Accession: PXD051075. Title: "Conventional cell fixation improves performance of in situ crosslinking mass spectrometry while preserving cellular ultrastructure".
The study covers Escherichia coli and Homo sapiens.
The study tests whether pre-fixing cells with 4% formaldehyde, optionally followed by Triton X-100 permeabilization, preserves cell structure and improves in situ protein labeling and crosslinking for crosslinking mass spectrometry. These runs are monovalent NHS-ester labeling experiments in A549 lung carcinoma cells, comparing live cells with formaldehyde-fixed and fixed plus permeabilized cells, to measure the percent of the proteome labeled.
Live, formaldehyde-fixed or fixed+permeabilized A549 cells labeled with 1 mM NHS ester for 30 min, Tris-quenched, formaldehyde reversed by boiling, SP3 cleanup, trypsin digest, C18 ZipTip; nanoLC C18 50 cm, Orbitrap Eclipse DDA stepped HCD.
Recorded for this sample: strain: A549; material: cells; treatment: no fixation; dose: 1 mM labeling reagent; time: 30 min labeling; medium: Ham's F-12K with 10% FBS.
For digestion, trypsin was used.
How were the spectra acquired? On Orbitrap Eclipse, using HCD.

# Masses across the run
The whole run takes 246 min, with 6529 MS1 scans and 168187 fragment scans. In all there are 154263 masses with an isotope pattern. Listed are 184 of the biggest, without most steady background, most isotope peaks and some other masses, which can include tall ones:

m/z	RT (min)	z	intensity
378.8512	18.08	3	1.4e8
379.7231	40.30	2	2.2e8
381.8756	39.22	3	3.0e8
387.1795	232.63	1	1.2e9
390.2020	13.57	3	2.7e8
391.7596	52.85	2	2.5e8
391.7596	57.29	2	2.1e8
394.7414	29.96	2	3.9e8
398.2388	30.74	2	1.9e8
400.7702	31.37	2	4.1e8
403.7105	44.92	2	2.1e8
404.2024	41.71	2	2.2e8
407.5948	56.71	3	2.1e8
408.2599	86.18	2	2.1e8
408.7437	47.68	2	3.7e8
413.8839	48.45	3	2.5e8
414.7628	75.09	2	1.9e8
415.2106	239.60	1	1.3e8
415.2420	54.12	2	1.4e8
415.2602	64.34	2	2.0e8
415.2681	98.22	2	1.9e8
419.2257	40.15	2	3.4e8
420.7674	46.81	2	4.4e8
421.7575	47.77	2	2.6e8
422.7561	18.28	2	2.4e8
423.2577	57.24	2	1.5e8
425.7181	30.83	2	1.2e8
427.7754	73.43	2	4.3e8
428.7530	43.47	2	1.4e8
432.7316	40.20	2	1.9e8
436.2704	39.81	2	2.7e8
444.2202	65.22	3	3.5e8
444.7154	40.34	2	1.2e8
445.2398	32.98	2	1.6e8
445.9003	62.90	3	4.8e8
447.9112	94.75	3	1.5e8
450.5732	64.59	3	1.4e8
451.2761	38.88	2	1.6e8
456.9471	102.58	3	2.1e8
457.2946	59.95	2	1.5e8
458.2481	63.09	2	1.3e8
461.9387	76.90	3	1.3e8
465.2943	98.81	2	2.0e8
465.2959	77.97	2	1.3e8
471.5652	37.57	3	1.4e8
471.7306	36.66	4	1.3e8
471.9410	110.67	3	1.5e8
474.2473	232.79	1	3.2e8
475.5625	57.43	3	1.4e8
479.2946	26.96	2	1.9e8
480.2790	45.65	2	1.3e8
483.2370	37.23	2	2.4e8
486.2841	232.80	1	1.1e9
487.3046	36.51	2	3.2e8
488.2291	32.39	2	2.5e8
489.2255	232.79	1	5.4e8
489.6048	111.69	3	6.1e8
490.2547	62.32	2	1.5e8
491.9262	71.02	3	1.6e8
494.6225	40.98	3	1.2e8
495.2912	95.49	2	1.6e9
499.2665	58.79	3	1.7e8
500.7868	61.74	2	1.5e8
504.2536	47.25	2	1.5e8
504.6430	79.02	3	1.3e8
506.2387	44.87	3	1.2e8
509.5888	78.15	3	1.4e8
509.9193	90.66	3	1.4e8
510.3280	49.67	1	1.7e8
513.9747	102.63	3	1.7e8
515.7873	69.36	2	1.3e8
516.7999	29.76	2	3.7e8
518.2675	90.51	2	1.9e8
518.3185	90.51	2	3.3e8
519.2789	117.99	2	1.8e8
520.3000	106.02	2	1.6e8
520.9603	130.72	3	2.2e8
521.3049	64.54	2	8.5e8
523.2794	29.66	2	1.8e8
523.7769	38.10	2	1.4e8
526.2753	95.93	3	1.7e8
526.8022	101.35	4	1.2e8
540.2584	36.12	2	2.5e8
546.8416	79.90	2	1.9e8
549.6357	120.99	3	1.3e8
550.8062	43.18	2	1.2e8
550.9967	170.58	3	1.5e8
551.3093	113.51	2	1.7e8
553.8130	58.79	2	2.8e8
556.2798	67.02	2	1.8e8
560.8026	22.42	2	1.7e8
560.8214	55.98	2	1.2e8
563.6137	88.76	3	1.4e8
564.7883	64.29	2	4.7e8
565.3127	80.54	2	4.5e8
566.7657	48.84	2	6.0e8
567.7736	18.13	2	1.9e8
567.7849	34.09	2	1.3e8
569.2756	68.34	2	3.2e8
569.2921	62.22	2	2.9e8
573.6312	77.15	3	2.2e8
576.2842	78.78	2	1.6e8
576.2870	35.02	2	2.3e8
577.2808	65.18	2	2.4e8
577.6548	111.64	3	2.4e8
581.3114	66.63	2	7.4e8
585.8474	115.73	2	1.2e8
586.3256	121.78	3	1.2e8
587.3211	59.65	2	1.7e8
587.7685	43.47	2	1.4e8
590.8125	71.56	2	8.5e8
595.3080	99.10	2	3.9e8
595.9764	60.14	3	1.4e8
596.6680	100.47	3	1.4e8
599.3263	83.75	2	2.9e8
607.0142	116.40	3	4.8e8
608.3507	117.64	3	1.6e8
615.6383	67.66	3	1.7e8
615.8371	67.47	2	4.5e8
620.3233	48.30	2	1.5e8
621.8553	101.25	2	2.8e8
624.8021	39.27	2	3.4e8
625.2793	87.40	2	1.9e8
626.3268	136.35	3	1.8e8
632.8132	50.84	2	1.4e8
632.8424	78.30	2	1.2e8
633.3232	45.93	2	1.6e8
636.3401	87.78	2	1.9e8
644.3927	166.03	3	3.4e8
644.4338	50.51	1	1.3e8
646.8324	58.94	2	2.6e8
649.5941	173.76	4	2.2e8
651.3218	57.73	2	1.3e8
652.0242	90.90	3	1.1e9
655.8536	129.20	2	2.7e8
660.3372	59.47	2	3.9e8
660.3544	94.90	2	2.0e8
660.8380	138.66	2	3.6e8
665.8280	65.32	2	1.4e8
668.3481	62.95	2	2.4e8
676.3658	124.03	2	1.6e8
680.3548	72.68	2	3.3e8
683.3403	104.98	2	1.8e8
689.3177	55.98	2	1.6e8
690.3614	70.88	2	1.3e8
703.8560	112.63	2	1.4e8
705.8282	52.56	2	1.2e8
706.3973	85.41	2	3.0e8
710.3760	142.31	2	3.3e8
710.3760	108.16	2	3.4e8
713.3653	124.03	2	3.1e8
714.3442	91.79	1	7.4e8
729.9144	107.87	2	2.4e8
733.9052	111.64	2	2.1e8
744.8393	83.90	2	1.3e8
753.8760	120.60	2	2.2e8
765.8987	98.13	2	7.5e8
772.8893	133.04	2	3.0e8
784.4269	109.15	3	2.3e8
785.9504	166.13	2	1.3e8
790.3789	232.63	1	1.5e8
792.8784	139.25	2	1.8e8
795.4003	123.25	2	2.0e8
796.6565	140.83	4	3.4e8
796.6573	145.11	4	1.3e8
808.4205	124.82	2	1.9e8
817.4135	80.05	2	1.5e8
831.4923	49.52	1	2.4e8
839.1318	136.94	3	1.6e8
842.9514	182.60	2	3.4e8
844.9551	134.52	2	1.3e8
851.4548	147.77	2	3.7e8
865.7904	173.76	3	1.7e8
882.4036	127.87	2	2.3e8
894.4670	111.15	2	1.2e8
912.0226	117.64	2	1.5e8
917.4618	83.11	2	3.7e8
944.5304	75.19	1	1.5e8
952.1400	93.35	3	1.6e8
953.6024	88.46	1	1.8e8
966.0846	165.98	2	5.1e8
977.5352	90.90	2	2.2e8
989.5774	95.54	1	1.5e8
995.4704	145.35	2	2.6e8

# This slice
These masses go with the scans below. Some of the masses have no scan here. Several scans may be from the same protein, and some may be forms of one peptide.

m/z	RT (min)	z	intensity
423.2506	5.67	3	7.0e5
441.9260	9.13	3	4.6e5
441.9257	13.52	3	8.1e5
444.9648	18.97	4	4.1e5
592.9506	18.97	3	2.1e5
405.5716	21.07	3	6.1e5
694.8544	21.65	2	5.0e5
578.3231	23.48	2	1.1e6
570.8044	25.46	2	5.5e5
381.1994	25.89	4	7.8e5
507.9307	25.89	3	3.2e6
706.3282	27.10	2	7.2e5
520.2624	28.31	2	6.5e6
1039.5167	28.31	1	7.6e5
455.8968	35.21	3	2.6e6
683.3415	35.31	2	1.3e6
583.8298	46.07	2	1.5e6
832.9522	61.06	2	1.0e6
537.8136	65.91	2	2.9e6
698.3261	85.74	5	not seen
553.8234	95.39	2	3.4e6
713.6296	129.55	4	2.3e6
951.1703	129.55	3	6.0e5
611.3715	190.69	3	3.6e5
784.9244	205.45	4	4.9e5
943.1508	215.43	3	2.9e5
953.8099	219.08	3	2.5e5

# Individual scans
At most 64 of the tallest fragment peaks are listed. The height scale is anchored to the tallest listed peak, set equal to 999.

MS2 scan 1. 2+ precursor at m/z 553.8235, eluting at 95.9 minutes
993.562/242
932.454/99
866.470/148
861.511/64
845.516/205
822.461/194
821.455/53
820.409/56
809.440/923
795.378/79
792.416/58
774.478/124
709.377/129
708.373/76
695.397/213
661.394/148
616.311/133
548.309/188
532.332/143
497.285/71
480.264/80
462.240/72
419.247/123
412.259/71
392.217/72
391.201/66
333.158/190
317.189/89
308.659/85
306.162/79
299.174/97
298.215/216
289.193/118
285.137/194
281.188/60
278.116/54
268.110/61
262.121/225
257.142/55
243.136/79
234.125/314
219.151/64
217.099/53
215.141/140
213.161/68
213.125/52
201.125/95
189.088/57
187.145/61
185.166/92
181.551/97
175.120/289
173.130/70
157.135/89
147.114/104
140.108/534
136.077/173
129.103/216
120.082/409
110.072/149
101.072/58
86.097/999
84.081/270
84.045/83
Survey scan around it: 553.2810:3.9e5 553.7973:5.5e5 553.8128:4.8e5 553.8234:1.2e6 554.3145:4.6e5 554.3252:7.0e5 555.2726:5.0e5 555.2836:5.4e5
Peptide matches: {"IK(+56.03)NYILMR": "high"}
Source protein: Matrin-3 (MATR3, P43243)
Peak labels:
y1 +R	175.120
y2 +M	306.162
y3 +L	419.247
y4 +I	532.332
y5 +Y	695.397
y6 +N	809.440
y7 +K(+56.03)	993.562
y7^2+	497.285
b2 +IK(+56.03)	298.215
b3 +N	412.259
y6-NH3	792.416
b2-NH3	281.188
internal NYI	391.201
internal K(+56.03)NY	462.240
imm(L/I)	86.097
imm(Y)	136.077

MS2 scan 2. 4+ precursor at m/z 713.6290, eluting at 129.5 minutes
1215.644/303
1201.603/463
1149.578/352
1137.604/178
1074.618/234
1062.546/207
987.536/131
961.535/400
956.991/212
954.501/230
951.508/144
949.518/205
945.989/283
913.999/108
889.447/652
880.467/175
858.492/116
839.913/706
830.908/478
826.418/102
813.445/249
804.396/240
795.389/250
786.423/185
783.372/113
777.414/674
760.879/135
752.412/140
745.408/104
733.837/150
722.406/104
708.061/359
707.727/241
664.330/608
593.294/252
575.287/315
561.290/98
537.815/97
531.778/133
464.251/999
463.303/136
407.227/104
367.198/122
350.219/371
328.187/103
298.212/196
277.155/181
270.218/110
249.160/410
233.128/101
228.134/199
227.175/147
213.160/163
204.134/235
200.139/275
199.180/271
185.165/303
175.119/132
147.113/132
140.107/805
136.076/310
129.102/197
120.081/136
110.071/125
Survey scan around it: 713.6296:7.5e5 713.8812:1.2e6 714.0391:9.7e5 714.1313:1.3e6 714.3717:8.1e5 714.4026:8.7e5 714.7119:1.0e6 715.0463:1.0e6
Peptide matches: {"VIHLSNLPHSGYSDSAVLK(+56.03)LAEPYGK": "high"}
Source protein: Matrin-3 (MATR3, P43243)
Peak labels:
y1 +K	147.113
y2 +G	204.134
y3 +Y	367.198
y4 +P	464.251
y5 +E	593.294
y6 +A	664.330
y7 +L	777.414
y8 +K(+56.03)	961.535
y9 +L	1074.618
y9^2+	537.815
b2 +VI	213.160
b3 +H	350.219
b4 +L	463.303
b14^2+	760.879
b15^2+ +S	804.396
b16^2+ +A	839.913
b17^2+ +V	889.447
b18^2+ +L	945.989
y1-H2O	129.102
y5-H2O	575.287
b15-H2O^2+	795.389
b16-H2O^2+	830.908
a2	185.165
internal NL-CO	200.139
internal NL	228.134
internal LK(+56.03)-CO	270.218
internal LK(+56.03)	298.212
imm(H)	110.071
imm(Y)	136.076

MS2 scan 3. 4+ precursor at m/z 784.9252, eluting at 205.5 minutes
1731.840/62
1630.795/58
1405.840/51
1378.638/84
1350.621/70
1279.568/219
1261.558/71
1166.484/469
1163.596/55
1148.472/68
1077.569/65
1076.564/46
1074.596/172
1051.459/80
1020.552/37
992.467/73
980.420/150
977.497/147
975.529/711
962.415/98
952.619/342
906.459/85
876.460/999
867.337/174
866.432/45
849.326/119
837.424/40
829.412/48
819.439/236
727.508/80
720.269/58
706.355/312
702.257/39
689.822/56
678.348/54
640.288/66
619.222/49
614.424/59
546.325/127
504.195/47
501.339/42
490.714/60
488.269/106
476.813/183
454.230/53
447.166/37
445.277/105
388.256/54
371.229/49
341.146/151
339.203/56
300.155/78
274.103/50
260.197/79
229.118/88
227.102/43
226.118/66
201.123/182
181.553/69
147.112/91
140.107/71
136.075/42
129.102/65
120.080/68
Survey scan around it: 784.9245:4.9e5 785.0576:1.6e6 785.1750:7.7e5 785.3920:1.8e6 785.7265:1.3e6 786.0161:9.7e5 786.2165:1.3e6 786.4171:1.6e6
Peptide matches: {"DLDELSRYPEDK(+56.03)ITPENLPQILLQLK": "very low"}
Source protein: Matrin-3 (MATR3, P43243), if the peptide is right
Peak labels:
y1 +K	147.112
y2 +L	260.197
y3 +Q	388.256
y4 +L	501.339
y5 +L	614.424
y6 +I	727.508
y8 +PQ	952.619
y8^2+	476.813
y12	1405.840
b2 +DL	229.118
b7	829.412
b8 +Y	992.467
b13	1630.795
b14 +T	1731.840
b14^2+	866.432
y1-H2O	129.102
y3-NH3	371.229
a2	201.123
internal LPQ	339.203
internal PEN	341.146
internal PENL	454.230
imm(Y)	136.075

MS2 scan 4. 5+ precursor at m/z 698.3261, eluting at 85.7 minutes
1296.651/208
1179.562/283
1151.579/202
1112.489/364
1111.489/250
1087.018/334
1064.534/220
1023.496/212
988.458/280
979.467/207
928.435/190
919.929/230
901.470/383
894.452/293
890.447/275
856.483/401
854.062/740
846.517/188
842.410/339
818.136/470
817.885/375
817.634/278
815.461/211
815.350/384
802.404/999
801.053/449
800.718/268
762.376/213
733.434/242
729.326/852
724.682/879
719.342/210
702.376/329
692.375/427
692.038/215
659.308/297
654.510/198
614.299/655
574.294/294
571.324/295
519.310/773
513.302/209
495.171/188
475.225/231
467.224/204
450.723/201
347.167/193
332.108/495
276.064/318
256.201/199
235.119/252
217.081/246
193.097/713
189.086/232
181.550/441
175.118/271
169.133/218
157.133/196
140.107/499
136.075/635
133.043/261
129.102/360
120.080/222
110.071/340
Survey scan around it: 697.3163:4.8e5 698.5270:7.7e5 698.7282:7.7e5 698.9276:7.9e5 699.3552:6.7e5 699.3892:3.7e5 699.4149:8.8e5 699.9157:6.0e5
Peptide matches: {"GYPHLC(+57.02)SIC(+57.02)DLPVHSNKEWSQHIN(+0.98)GASHSR": "high"}
Source protein: Matrin-3 (MATR3, P43243)
Peak labels:
y1 +R	175.118
y6	614.299
y7 +N(+0.98)	729.326
y8 +I	842.410
y9 +H	979.467
y16^2+	919.929
y17^2+ +H	988.458
y17^3+	659.308
y19^3+ +PV	724.682
y20^3+ +L	762.376
y21^3+ +D	800.718
y22^3+ +C(+57.02)	854.062
b7	815.350
b8 +I	928.435
a2	193.097
imm(H)	110.071
imm(C(cam))	133.043
imm(Y)	136.075
y21^3+ iso1	801.053

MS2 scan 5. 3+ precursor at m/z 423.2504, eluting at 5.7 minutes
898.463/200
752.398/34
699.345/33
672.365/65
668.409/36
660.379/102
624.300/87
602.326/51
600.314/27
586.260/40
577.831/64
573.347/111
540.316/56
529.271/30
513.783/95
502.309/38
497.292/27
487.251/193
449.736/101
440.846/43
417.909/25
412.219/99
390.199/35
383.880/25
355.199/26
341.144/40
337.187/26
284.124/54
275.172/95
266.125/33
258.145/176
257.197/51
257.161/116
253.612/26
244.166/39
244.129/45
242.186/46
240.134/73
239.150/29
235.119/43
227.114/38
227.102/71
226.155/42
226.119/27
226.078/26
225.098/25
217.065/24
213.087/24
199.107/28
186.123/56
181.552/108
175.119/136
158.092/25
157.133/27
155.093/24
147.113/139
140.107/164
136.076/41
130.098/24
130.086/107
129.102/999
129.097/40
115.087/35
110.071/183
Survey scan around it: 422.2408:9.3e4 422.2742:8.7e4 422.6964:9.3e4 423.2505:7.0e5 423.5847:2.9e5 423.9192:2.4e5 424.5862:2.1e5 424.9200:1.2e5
Peptide matches: {"IKKPEGKPDQK": "very high"}
Source protein: Matrin-3 (MATR3, P43243)
Peak labels:
y1 +K	147.113
y2 +Q	275.172
y3 +D	390.199
y4 +P	487.251
y4^2+	244.129
y6 +GK	672.365
y8 +PE	898.463
y8^2+	449.736
y9^2+ +K	513.783
y10^2+ +K	577.831
b2 +IK	242.186
b9^2+	497.292
y1-H2O	129.102
y1-NH3	130.086
y2-H2O	257.161
y2-NH3	258.145
internal PEG	284.124
internal KPE-H2O	337.187
internal PDQ	341.144
internal KPE	355.199
internal KPEG	412.219
internal PEGKPD	624.300

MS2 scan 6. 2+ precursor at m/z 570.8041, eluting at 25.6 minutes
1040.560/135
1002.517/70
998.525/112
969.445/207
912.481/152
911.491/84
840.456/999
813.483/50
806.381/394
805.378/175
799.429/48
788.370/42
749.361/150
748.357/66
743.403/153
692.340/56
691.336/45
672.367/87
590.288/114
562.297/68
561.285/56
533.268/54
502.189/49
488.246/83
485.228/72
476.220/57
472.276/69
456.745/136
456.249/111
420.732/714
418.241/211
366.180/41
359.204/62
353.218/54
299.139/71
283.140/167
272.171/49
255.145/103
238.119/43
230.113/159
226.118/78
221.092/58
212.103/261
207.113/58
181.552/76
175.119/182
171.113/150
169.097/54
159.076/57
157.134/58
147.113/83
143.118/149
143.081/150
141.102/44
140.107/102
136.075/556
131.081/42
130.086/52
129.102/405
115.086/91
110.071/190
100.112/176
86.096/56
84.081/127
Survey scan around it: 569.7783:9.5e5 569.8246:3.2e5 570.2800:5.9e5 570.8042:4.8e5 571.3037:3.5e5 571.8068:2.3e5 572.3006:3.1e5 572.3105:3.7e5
Peptide matches: {"AASAPAK(+56.03)ESPR": "high"}
Source protein: Treacle protein (TCOF1, Q13428)
Peak labels:
y1 +R	175.119
y2 +P	272.171
y3 +S	359.204
y4 +E	488.246
y5 +K(+56.03)	672.367
y6 +A	743.403
y7 +P	840.456
y7^2+	420.732
y8 +A	911.491
y8^2+	456.249
y9 +S	998.525
b2 +AA	143.081
b3 +S	230.113
y2-NH3	255.145
b3-H2O	212.103
b4-H2O	283.140
a2	115.086
internal AS-CO	131.081
internal AP-CO	141.102
internal AS	159.076
internal AP	169.097
internal PAK(+56.03)	353.218

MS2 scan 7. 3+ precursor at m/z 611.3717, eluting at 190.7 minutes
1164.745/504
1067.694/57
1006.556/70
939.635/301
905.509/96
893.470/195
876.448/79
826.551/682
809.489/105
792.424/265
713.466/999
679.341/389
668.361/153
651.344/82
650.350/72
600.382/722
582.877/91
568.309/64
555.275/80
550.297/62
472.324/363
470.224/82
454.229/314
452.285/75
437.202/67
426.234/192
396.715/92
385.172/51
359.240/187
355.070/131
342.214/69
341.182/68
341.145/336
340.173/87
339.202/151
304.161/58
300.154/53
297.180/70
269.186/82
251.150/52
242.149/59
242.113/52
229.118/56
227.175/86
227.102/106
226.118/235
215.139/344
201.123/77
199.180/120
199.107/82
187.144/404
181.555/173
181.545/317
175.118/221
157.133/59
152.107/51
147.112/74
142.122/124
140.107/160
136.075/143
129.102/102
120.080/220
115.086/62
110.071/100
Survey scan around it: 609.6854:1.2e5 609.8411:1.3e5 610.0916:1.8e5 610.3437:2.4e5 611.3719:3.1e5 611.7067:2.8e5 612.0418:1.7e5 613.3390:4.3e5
Peptide matches: {"ITPENLPQILLQLK(+56.03)R": "high"}
Source protein: Matrin-3 (MATR3, P43243)
Peak labels:
y1 +R	175.118
y2 +K(+56.03)	359.240
y3 +L	472.324
y4 +Q	600.382
y5 +L	713.466
y6 +L	826.551
y7 +I	939.635
y8 +Q	1067.694
y9 +P	1164.745
y9^2+	582.877
y13^2+	809.489
b2 +IT	215.139
b5 +PEN	555.275
b6 +L	668.361
b8 +PQ	893.470
b9 +I	1006.556
y2-NH3	342.214
b6-H2O	650.350
b8-NH3	876.448
a2	187.144
internal TP	199.107
internal IL-CO	199.180
internal PQ	226.118
internal PE	227.102
internal IL	227.175
internal QI	242.149
internal LPQ	339.202
internal PEN	341.145
internal LPQI	452.285
internal PENL	454.229
internal PENLPQ	679.341

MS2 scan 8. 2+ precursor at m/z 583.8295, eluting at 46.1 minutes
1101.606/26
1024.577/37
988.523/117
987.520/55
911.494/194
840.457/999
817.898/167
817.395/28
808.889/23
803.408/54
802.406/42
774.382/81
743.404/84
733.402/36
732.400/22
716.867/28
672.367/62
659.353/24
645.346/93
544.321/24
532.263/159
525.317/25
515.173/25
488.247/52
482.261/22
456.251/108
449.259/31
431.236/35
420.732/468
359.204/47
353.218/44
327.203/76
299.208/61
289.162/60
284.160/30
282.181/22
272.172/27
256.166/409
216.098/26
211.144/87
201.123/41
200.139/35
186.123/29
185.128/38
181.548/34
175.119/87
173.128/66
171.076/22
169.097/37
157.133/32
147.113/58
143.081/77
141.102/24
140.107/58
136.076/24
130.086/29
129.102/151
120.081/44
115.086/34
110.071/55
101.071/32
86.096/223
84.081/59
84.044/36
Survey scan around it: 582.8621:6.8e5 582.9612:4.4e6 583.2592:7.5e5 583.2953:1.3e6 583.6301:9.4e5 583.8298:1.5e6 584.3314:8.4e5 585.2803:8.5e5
Peptide matches: {"AALAPAK(+56.03)ESPR": "high"}
Source protein: Treacle protein (TCOF1, Q13428)
Peak labels:
y1 +R	175.119
y2 +P	272.172
y3 +S	359.204
y4 +E	488.247
y5 +K(+56.03)	672.367
y6 +A	743.404
y7 +P	840.457
y7^2+	420.732
y8 +A	911.494
y8^2+	456.251
y9 +L	1024.577
b2 +AA	143.081
b3 +L	256.166
b4 +A	327.203
a2	115.086
a4	299.208
internal AP-CO	141.102
internal AL-CO	157.133
internal AP	169.097
internal AL	185.128
internal LAP	282.181
internal PAK(+56.03)	353.218
internal PAK(+56.03)E	482.261
imm(E-H2O)	84.044
imm(L/I)	86.096

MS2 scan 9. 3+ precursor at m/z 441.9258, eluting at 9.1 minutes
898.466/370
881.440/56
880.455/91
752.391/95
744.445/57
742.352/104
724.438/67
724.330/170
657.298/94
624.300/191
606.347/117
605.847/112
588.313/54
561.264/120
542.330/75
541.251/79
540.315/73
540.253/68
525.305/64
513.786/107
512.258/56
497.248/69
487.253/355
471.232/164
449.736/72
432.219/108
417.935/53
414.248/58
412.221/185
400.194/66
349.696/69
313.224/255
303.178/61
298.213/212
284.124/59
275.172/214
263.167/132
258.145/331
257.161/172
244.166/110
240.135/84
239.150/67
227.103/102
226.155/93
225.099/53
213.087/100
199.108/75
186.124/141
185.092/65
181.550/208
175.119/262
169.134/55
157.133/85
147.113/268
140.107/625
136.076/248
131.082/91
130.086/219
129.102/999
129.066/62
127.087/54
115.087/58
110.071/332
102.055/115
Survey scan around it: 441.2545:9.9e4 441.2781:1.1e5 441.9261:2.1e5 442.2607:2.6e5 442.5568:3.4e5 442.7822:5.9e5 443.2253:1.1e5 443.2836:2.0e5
Relative to scan 5, the neutral mass is about 56.03 Da heavier. The peaks in common include scan 5's y1, y2, y4, y8, y8^2+ and y9^2+. Moved by the same mass, divided by the ion's charge: that scan's b2 to 298.213, b9^2+ to 525.305, y10^2+ to 605.847.
Peptide matches: {"IK(+56.03)KPEGKPDQK": "high"}
Source protein: Matrin-3 (MATR3, P43243)
Peak labels:
y1 +K	147.113
y2 +Q	275.172
y4 +PD	487.253
y8	898.466
y8^2+	449.736
y9^2+ +K	513.786
y10^2+ +K(+56.03)	605.847
b2 +IK(+56.03)	298.213
b9^2+	525.305
y1-H2O	129.102
y1-NH3	130.086
y2-H2O	257.161
y2-NH3	258.145
y8-H2O	880.455
y8-NH3	881.440
internal PEG	284.124
internal KPEG	412.221
internal PEGKPD	624.300
imm(E)	102.055
y10^2+ iso1	606.347

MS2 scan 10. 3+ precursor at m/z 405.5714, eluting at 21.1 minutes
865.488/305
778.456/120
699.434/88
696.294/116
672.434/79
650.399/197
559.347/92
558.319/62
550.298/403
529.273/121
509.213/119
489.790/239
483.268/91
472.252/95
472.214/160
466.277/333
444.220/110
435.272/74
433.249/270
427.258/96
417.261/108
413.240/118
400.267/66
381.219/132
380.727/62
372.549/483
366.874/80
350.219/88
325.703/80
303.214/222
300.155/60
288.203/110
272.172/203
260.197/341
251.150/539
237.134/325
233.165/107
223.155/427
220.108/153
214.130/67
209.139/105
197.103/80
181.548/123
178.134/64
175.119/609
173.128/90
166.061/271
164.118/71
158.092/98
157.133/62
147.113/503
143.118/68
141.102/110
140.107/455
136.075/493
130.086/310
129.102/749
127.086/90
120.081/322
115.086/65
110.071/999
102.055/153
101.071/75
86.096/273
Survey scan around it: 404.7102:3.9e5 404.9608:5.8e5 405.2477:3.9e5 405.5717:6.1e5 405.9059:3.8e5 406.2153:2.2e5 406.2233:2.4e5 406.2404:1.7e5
Peptide matches: {"VHLSQK(+56.03)YKR": "high"}
Source protein: Matrin-3 (MATR3, P43243)
Peak labels:
y1 +R	175.119
y2 +K	303.214
y3 +Y	466.277
y4 +K(+56.03)	650.399
y4^2+	325.703
y5 +Q	778.456
y6 +S	865.488
y6^2+	433.249
y7^2+ +L	489.790
y8^2+ +H	558.319
y8^3+	372.549
b2 +VH	237.134
b3 +L	350.219
y1-NH3	158.092
y5-NH3^2+	381.219
a2	209.139
imm(L/I)	86.096
imm(Q)	101.071
imm(H)	110.071
imm(Y)	136.075

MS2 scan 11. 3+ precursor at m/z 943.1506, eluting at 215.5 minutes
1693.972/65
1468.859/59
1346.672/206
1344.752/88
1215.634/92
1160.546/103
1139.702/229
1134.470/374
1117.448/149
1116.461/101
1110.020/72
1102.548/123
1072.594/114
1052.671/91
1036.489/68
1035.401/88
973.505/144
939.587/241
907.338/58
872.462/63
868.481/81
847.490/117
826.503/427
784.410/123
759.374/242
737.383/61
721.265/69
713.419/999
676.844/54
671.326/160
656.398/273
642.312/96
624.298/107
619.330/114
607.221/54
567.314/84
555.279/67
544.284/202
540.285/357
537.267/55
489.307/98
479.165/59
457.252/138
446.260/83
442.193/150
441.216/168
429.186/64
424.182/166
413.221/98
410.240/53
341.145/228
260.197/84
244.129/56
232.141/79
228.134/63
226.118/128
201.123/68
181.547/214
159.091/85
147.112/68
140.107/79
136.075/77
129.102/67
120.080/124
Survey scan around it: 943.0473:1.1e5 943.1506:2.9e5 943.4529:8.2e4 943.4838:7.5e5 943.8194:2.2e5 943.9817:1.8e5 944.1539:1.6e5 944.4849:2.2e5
Peptide matches: {"MSMEQNWQVPQDTLSLLLGPLGELK": "very high"}
Source protein: Tumor necrosis factor alpha-induced protein 2 (TNFAIP2, Q03169)
Peak labels:
y1 +K	147.112
y2 +L	260.197
y4 +GE	446.260
y6 +PL	656.398
y7 +G	713.419
y8 +L	826.503
y9 +L	939.587
y10 +L	1052.671
y11 +S	1139.702
y14 +DTL	1468.859
y16 +PQ	1693.972
y16^2+	847.490
b4	479.165
b5 +Q	607.221
b6 +N	721.265
b7 +W	907.338
b8 +Q	1035.401
b9 +V	1134.470
y1-H2O	129.102
b9-H2O	1116.461
b9-NH3	1117.448
internal LS	201.123
internal PQ	226.118
internal QV	228.134
internal PQD	341.145
internal QNW	429.186
internal PQDT	442.193
internal PQDTL	555.279
internal PQDTLS	642.312
imm(W)	159.091

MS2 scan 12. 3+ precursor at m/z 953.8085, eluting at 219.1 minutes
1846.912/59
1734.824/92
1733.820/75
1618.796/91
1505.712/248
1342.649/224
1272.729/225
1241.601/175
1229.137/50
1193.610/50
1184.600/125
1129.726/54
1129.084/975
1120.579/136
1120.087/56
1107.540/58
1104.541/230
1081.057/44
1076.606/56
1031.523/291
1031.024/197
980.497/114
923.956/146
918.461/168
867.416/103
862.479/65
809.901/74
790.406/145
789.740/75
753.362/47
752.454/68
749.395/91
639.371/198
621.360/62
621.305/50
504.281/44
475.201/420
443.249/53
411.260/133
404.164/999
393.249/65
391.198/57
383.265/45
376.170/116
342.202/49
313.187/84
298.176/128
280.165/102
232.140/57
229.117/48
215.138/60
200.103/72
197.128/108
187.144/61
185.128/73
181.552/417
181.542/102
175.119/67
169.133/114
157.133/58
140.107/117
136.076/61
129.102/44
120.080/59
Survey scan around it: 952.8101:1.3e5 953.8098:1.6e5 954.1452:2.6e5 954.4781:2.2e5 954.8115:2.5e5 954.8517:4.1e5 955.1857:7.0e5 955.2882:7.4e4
Peptide matches: {"C(+39.99)FLAQPVTLLDIYTHWQQTSELGR": "moderate"}
Source protein: Treacle protein (TCOF1, Q13428), if the peptide is right
Peak labels:
y1 +R	175.119
y2 +G	232.140
y7	790.406
y8 +Q	918.461
y9 +W	1104.541
y10^2+ +H	621.305
y11 +T	1342.649
y12 +Y	1505.712
y12^2+	753.362
y13^2+ +I	809.901
y14 +D	1733.820
y14^2+	867.416
y15 +L	1846.912
y15^2+	923.956
y16^2+ +L	980.497
y17^2+ +T	1031.024
y19^2+ +PV	1129.084
b3 +C(+39.99)FL	404.164
b4 +A	475.201
y19-H2O^2+	1120.087
y19-NH3^2+	1120.579
y20-NH3^2+	1184.600
a3	376.170
internal LA-CO	157.133
internal PV-CO	169.133
internal LA	185.128
internal TL-CO	187.144
internal PV	197.128
internal AQ	200.103
internal TL	215.138
internal LD	229.117
internal PVT-H2O	280.165
internal PVT	298.176
internal LAQ	313.187
internal LLD	342.202
internal PVTL	411.260
internal TLLD	443.249
internal PVTLLD	639.371
imm(F)	120.080
imm(Y)	136.076
y17^2+ iso1	1031.523
y14 iso1	1734.824

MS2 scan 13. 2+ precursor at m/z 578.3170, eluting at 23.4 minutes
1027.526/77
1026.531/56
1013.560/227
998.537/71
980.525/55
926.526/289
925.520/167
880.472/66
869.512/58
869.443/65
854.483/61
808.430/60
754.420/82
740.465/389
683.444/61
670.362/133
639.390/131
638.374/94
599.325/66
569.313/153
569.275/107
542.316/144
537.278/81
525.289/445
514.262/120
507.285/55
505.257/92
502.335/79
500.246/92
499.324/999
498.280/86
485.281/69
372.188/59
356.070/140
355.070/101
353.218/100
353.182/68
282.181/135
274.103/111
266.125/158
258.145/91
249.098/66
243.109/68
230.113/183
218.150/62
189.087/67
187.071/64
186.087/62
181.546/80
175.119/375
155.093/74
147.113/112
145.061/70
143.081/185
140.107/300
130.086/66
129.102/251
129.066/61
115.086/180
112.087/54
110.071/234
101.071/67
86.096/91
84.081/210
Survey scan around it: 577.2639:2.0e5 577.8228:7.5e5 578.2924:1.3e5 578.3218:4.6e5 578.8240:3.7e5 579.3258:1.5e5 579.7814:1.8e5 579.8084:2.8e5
Peptide matches: {"TQAK(+56.03)ANPAAAR via the M+1 peak": "low"}
Source protein: Treacle protein (TCOF1, Q13428), if the peptide is right
Peak labels:
y1 +R	175.119
y6	599.325
y8 +K(+56.03)A	854.483
y9 +A	925.520
b2 +TQ	230.113
imm(Q)	101.071
imm(R-NH3)	112.087
y9 iso1	926.526

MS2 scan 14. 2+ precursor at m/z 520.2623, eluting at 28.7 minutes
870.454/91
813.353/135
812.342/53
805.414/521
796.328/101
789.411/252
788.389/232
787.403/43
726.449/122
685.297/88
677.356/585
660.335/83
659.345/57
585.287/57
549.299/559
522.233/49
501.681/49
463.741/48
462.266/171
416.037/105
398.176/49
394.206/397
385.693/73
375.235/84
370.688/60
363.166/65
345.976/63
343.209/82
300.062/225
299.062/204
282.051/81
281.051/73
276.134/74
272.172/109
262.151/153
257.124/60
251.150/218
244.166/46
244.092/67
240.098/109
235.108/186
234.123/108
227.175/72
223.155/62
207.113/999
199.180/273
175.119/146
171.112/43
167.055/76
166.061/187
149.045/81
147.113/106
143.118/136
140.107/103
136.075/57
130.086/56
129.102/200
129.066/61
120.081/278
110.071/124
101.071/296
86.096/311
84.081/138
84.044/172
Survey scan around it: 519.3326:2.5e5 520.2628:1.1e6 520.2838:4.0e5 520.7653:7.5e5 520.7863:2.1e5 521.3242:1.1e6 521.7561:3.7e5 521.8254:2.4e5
Peptide matches: {"SFQQSSLSR": "very high"}
Source protein: Matrin-3 (MATR3, P43243)
Peak labels:
y1 +R	175.119
y2 +S	262.151
y3 +L	375.235
y4 +S	462.266
y5 +S	549.299
y6 +Q	677.356
y7 +Q	805.414
b2 +SF	235.108
b3 +Q	363.166
y6-H2O	659.345
y6-NH3	660.335
y7-H2O	787.403
y7-NH3	788.389
y7-H2O^2+	394.206
a2	207.113
internal QQ	257.124
internal FQ	276.134
imm(Q-NH3)	84.044
imm(L/I)	86.096
imm(Q)	101.071
imm(F)	120.081

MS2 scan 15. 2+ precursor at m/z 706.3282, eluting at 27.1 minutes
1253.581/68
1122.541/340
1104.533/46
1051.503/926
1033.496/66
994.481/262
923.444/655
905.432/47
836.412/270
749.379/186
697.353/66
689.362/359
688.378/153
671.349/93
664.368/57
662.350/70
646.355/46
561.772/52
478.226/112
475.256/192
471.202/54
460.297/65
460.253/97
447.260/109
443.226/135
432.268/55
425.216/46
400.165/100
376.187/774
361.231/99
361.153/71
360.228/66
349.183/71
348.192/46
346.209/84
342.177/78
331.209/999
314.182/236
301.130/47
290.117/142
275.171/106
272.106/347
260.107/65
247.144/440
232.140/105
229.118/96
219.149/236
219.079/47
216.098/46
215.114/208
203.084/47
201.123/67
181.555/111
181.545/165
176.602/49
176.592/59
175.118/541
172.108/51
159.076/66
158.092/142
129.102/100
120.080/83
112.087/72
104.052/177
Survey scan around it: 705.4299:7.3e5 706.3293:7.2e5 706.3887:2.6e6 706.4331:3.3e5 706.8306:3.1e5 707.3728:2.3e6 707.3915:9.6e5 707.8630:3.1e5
Peptide matches: {"ASMAGASSSK(+56.03)ESSR": "high"}
Source protein: Treacle protein (TCOF1, Q13428)
Peak labels:
y1 +R	175.118
y3 +SS	349.183
y4 +E	478.226
y5 +K(+56.03)	662.350
y6 +S	749.379
y7 +S	836.412
y8 +S	923.444
y9 +A	994.481
y10 +G	1051.503
y11 +A	1122.541
y11^2+	561.772
y12 +M	1253.581
b2 +AS	159.076
b3 +M	290.117
b4 +A	361.153
y1-NH3	158.092
y8-H2O	905.432
y10-H2O	1033.496
y11-H2O	1104.533
b3-H2O	272.106
b5-H2O	400.165
b6-H2O	471.202
internal MA	203.084
internal GAS	216.098
internal SM	219.079
internal MAG	260.107
imm(M)	104.052
imm(R-NH3)	112.087

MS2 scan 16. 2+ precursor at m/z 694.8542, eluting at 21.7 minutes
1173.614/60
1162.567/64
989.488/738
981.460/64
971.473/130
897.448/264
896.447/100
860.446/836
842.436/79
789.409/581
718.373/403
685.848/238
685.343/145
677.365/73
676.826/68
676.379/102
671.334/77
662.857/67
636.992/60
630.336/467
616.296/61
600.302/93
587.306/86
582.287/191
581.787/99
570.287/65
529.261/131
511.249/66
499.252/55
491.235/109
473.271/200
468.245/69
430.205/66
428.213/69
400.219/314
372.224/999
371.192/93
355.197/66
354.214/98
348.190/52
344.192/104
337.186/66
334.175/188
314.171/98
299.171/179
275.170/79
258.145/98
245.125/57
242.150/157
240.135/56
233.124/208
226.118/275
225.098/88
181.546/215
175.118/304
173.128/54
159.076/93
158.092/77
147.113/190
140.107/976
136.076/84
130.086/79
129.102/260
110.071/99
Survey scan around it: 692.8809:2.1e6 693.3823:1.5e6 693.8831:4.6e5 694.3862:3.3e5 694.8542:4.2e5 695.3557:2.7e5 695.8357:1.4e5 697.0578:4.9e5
Peptide matches: {"TGGK(+56.03)EAASGTTPQK": "high"}
Source protein: Treacle protein (TCOF1, Q13428)
Peak labels:
y1 +K	147.113
y2 +Q	275.170
y3 +P	372.224
y4 +T	473.271
y7 +SGT	718.373
y8 +A	789.409
y9 +A	860.446
y10 +E	989.488
y11 +K(+56.03)	1173.614
y11^2+	587.306
b2 +TG	159.076
b4 +GK(+56.03)	400.219
b5 +E	529.261
b6 +A	600.302
b7 +A	671.334
y1-H2O	129.102
y1-NH3	130.086
y2-NH3	258.145
y3-H2O	354.214
y3-NH3	355.197
y9-H2O	842.436
y10-H2O	971.473
b5-H2O	511.249
b6-H2O	582.287
precursor-H2O^2+	685.848
internal PQ	226.118
internal GK(+56.03)	242.150
internal GGK(+56.03)	299.171
internal K(+56.03)E	314.171
internal GK(+56.03)E	371.192
internal GGK(+56.03)E	428.213

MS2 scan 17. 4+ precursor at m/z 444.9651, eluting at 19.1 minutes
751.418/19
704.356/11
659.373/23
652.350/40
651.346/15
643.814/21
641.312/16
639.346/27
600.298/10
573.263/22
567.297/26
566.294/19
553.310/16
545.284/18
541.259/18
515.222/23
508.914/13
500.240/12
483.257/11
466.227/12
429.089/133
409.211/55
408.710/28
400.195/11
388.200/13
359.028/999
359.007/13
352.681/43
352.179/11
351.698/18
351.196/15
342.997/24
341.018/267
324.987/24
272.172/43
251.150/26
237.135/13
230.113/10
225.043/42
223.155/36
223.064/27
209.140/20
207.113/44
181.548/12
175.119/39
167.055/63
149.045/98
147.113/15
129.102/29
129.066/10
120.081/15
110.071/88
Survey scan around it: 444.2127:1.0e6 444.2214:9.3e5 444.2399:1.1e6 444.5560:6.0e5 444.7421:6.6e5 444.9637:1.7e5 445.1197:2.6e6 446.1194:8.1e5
Peptide matches: {"SFQQSSLSRDSQGHGR": "high"}
Source protein: Matrin-3 (MATR3, P43243)
Peak labels:
y1 +R	175.119
y6	641.312
y9^2+ +SRD	500.240
y11^2+ +SL	600.298
y12^2+ +S	643.814
a2	207.113
imm(H)	110.071
imm(F)	120.081

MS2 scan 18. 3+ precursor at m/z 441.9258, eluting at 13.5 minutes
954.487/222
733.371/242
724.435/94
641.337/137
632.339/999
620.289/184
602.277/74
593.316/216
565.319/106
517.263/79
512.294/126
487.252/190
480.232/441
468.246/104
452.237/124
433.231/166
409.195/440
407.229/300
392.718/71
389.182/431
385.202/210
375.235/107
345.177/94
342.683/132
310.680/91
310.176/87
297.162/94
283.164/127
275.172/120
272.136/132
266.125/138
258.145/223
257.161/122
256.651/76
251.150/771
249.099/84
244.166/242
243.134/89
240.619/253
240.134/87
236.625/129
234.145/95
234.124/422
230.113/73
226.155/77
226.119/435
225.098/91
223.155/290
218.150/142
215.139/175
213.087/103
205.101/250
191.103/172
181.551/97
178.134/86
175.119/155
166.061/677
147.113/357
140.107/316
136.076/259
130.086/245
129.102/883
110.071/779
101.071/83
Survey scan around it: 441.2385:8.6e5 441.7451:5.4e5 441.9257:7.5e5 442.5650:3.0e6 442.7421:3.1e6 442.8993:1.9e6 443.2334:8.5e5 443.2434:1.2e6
Peptide matches: {"IKKPEGK(+56.03)PDQK": "low"}
Source protein: Matrin-3 (MATR3, P43243), if the peptide is right
Peak labels:
y1 +K	147.113
y2 +Q	275.172
y4 +PD	487.252
y8	954.487
y1-H2O	129.102
y1-NH3	130.086
y2-H2O	257.161
y2-NH3	258.145
imm(Q)	101.071

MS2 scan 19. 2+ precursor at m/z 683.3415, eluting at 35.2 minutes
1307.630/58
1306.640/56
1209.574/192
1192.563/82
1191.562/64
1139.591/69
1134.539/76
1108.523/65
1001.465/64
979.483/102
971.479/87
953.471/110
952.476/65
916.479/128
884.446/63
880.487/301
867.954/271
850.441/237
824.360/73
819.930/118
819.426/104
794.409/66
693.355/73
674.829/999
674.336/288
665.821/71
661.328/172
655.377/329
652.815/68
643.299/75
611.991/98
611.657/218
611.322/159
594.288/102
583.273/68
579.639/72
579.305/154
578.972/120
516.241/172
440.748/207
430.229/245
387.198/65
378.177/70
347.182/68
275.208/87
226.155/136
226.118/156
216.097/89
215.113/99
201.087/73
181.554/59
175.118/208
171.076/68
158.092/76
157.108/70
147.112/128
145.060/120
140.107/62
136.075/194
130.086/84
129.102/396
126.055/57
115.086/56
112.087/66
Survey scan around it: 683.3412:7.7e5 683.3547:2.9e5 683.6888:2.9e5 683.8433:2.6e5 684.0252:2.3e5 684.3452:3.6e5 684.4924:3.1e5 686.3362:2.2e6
Peptide matches: {"RTEEGPTLSYGR": "very high"}
Source protein: Matrin-3 (MATR3, P43243)
Peak labels:
y1 +R	175.118
y8	850.441
y9 +E	979.483
y10 +E	1108.523
y11 +T	1209.574
b3 +RTE	387.198
b4 +E	516.241
b8	884.446
b9 +S	971.479
b10 +Y	1134.539
b11 +G	1191.562
y1-H2O	157.108
y1-NH3	158.092
y2-NH3	215.113
y3-NH3	378.177
b9-H2O	953.471
precursor-H2O^2+	674.336
precursor-NH3^2+	674.829
imm(R-NH3)	112.087
imm(Y)	136.075
b11 iso1	1192.563
Probable co-eluting peptide: SGAPPPSGSAVSTAPQPKPADK, charge 3, m/z 683.02; its peaks: b2 145.060, y1 147.112, b3 216.097, y4 430.229, b7 594.288, y6 655.377, y8 880.487

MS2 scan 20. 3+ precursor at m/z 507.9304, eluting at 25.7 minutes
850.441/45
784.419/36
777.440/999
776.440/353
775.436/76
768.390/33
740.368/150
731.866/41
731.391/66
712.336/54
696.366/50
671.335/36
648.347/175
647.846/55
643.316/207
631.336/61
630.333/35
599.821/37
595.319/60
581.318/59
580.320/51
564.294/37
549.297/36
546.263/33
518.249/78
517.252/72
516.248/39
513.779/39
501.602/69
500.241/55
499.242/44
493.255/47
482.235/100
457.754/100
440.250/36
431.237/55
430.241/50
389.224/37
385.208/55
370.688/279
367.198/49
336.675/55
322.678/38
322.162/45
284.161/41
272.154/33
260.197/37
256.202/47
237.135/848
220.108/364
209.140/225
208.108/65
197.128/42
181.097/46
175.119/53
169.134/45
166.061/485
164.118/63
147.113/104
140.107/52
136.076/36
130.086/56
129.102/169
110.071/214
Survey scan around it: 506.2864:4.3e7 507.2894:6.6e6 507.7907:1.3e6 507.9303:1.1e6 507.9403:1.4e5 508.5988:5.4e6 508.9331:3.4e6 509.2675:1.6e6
Peptide matches: {"RRTEEGPTLSYGR": "high"}
Source protein: Matrin-3 (MATR3, P43243)
Peak labels:
y1 +R	175.119
y4 +SYG	482.235
y5 +L	595.319
y6 +T	696.366
y8 +GP	850.441
b4^2+	272.154
b5^2+ +E	336.675
b10^2+	564.294
b6-NH3	712.336
imm(Y)	136.076

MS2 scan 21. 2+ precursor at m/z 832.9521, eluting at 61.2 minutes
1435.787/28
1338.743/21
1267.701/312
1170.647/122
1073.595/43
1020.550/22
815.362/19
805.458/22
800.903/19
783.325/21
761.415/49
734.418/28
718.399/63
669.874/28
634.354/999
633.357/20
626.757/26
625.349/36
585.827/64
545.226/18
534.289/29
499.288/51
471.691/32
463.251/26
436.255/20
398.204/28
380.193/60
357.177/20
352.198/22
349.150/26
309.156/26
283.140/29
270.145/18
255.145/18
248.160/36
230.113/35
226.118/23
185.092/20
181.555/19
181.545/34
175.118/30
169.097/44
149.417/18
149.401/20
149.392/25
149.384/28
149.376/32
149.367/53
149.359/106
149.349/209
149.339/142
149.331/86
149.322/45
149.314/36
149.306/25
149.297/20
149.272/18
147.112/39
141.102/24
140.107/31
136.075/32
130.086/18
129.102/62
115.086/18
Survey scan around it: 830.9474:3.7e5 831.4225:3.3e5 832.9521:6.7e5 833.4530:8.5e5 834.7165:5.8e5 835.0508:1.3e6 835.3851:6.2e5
Peptide matches: {"GATPAPPGK(+56.03)AGAVASQTK": "high"}
Source protein: Treacle protein (TCOF1, Q13428)
Peak labels:
y1 +K	147.112
y2 +T	248.160
y4 +SQ	463.251
y5 +A	534.289
y6 +V	633.357
y8 +GA	761.415
y11 +GK(+56.03)A	1073.595
y12 +P	1170.647
y12^2+	585.827
y13 +P	1267.701
y13^2+	634.354
y14 +A	1338.743
y14^2+	669.874
y15 +P	1435.787
y15^2+	718.399
b3 +GAT	230.113
b5 +PA	398.204
y1-H2O	129.102
y1-NH3	130.086
y13-H2O^2+	625.349
b4-H2O	309.156
b5-H2O	380.193
internal PA-CO	141.102
internal PA	169.097
internal ATP	270.145
internal PPGK(+56.03)	436.255

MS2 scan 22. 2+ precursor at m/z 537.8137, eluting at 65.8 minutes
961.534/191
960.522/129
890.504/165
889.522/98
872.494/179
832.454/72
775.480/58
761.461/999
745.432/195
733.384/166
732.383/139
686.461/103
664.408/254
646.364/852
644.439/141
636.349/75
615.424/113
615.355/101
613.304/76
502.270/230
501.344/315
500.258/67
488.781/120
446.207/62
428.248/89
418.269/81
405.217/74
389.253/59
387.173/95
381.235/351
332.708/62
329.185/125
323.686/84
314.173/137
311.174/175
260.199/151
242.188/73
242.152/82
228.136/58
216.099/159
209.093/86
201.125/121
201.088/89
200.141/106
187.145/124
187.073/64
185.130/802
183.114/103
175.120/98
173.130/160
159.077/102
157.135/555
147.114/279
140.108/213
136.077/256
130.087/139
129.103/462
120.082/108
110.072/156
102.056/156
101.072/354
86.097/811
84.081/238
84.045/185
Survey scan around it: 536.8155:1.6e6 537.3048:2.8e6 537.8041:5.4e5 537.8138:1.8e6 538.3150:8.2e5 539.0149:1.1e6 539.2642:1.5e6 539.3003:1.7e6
Peptide matches: {"LAEPYGK(+56.03)IK": "high"}
Source protein: Matrin-3 (MATR3, P43243)
Peak labels:
y1 +K	147.114
y2 +I	260.199
y4 +GK(+56.03)	501.344
y5 +Y	664.408
y5^2+	332.708
y6 +P	761.461
y6^2+	381.235
y7 +E	890.504
y8 +A	961.534
b2 +LA	185.130
b3 +E	314.173
y1-H2O	129.103
y1-NH3	130.087
y2-H2O	242.188
y7-H2O	872.494
b6-H2O	613.304
a2	157.135
internal AE	201.088
internal GK(+56.03)	242.152
internal YGK(+56.03)	405.217
internal PYGK(+56.03)	502.270
internal PYGK(+56.03)I	615.355
imm(E-H2O)	84.045
imm(K-NH3)	84.081
imm(L/I)	86.097
imm(E)	102.056
imm(Y)	136.077

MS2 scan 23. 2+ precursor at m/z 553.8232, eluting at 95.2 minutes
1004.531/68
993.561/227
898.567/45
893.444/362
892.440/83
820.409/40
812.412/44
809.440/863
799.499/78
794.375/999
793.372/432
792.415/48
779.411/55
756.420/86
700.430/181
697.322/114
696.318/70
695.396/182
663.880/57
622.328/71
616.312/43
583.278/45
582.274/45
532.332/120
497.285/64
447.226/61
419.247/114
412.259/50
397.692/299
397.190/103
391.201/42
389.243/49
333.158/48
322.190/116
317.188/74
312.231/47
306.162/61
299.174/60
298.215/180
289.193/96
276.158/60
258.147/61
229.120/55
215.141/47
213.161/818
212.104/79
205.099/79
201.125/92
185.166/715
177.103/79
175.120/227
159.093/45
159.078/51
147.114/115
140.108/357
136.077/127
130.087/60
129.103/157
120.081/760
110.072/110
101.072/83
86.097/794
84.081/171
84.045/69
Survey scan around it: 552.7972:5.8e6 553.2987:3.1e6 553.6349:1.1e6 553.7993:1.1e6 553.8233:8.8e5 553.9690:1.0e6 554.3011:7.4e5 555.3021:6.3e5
The same precursor as scan 1. Recurring here: that scan's y1, y2, y3, y4, y5, y6, y7 and y7^2+.
Peptide matches: {"IK(+56.03)NYILMR": "high"}
Source protein: Matrin-3 (MATR3, P43243)
Peak labels:
y1 +R	175.120
y2 +M	306.162
y3 +L	419.247
y4 +I	532.332
y5 +Y	695.396
y6 +N	809.440
y7 +K(+56.03)	993.561
y7^2+	497.285
b2 +IK(+56.03)	298.215
b3 +N	412.259
y6-NH3	792.415
internal NYI	391.201
imm(L/I)	86.097
imm(Y)	136.077

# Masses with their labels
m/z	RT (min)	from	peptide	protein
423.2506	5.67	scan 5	IKKPEGKPDQK	MATR3
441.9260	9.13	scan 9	IK(+56.03)KPEGKPDQK	MATR3
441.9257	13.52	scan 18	IKKPEGK(+56.03)PDQK (only a guess)	MATR3, if the peptide is right
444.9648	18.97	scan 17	SFQQSSLSRDSQGHGR	MATR3
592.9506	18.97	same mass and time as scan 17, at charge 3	SFQQSSLSRDSQGHGR	MATR3
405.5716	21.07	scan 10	VHLSQK(+56.03)YKR	MATR3
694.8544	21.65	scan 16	TGGK(+56.03)EAASGTTPQK	TCOF1
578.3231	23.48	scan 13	TQAK(+56.03)ANPAAAR via the M+1 peak (only a guess)	TCOF1, if the peptide is right
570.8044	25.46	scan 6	AASAPAK(+56.03)ESPR	TCOF1
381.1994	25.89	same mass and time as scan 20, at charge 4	RRTEEGPTLSYGR	MATR3
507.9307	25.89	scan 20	RRTEEGPTLSYGR	MATR3
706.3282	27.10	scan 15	ASMAGASSSK(+56.03)ESSR	TCOF1
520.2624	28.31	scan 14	SFQQSSLSR	MATR3
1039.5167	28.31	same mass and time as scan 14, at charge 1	SFQQSSLSR	MATR3
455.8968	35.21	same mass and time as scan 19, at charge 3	RTEEGPTLSYGR	MATR3
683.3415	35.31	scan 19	RTEEGPTLSYGR	MATR3
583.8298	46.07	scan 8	AALAPAK(+56.03)ESPR	TCOF1
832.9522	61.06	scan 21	GATPAPPGK(+56.03)AGAVASQTK	TCOF1
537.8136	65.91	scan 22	LAEPYGK(+56.03)IK	MATR3
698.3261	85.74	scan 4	GYPHLC(+57.02)SIC(+57.02)DLPVHSNKEWSQHIN(+0.98)GASHSR	MATR3
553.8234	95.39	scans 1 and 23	IK(+56.03)NYILMR	MATR3
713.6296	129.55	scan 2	VIHLSNLPHSGYSDSAVLK(+56.03)LAEPYGK	MATR3
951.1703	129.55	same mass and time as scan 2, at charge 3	VIHLSNLPHSGYSDSAVLK(+56.03)LAEPYGK	MATR3
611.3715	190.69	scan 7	ITPENLPQILLQLK(+56.03)R	MATR3
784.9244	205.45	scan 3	DLDELSRYPEDK(+56.03)ITPENLPQILLQLK (only a guess)	MATR3, if the peptide is right
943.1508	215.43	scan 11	MSMEQNWQVPQDTLSLLLGPLGELK	TNFAIP2
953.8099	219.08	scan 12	C(+39.99)FLAQPVTLLDIYTHWQQTSELGR (uncertain)	TCOF1, if the peptide is right

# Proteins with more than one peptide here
- Scans 1, 2, 4, 5, 7, 9, 10, 14, 17, 19, 20, 22 and 23: 11 peptides of Matrin-3 (MATR3, P43243). These scans cover residues 4-19, 133-160, 288-317, 468-487 and 497-530 of its 847 residues. Scans 3 and 18 may belong here too.
- Scans 6, 8, 15, 16 and 21: 5 peptides of Treacle protein (TCOF1, Q13428). These scans cover residues 314-331, 373-383, 898-908, 1035-1048 and 1260-1273 of its 1488 residues. Scans 12 and 13 may belong here too.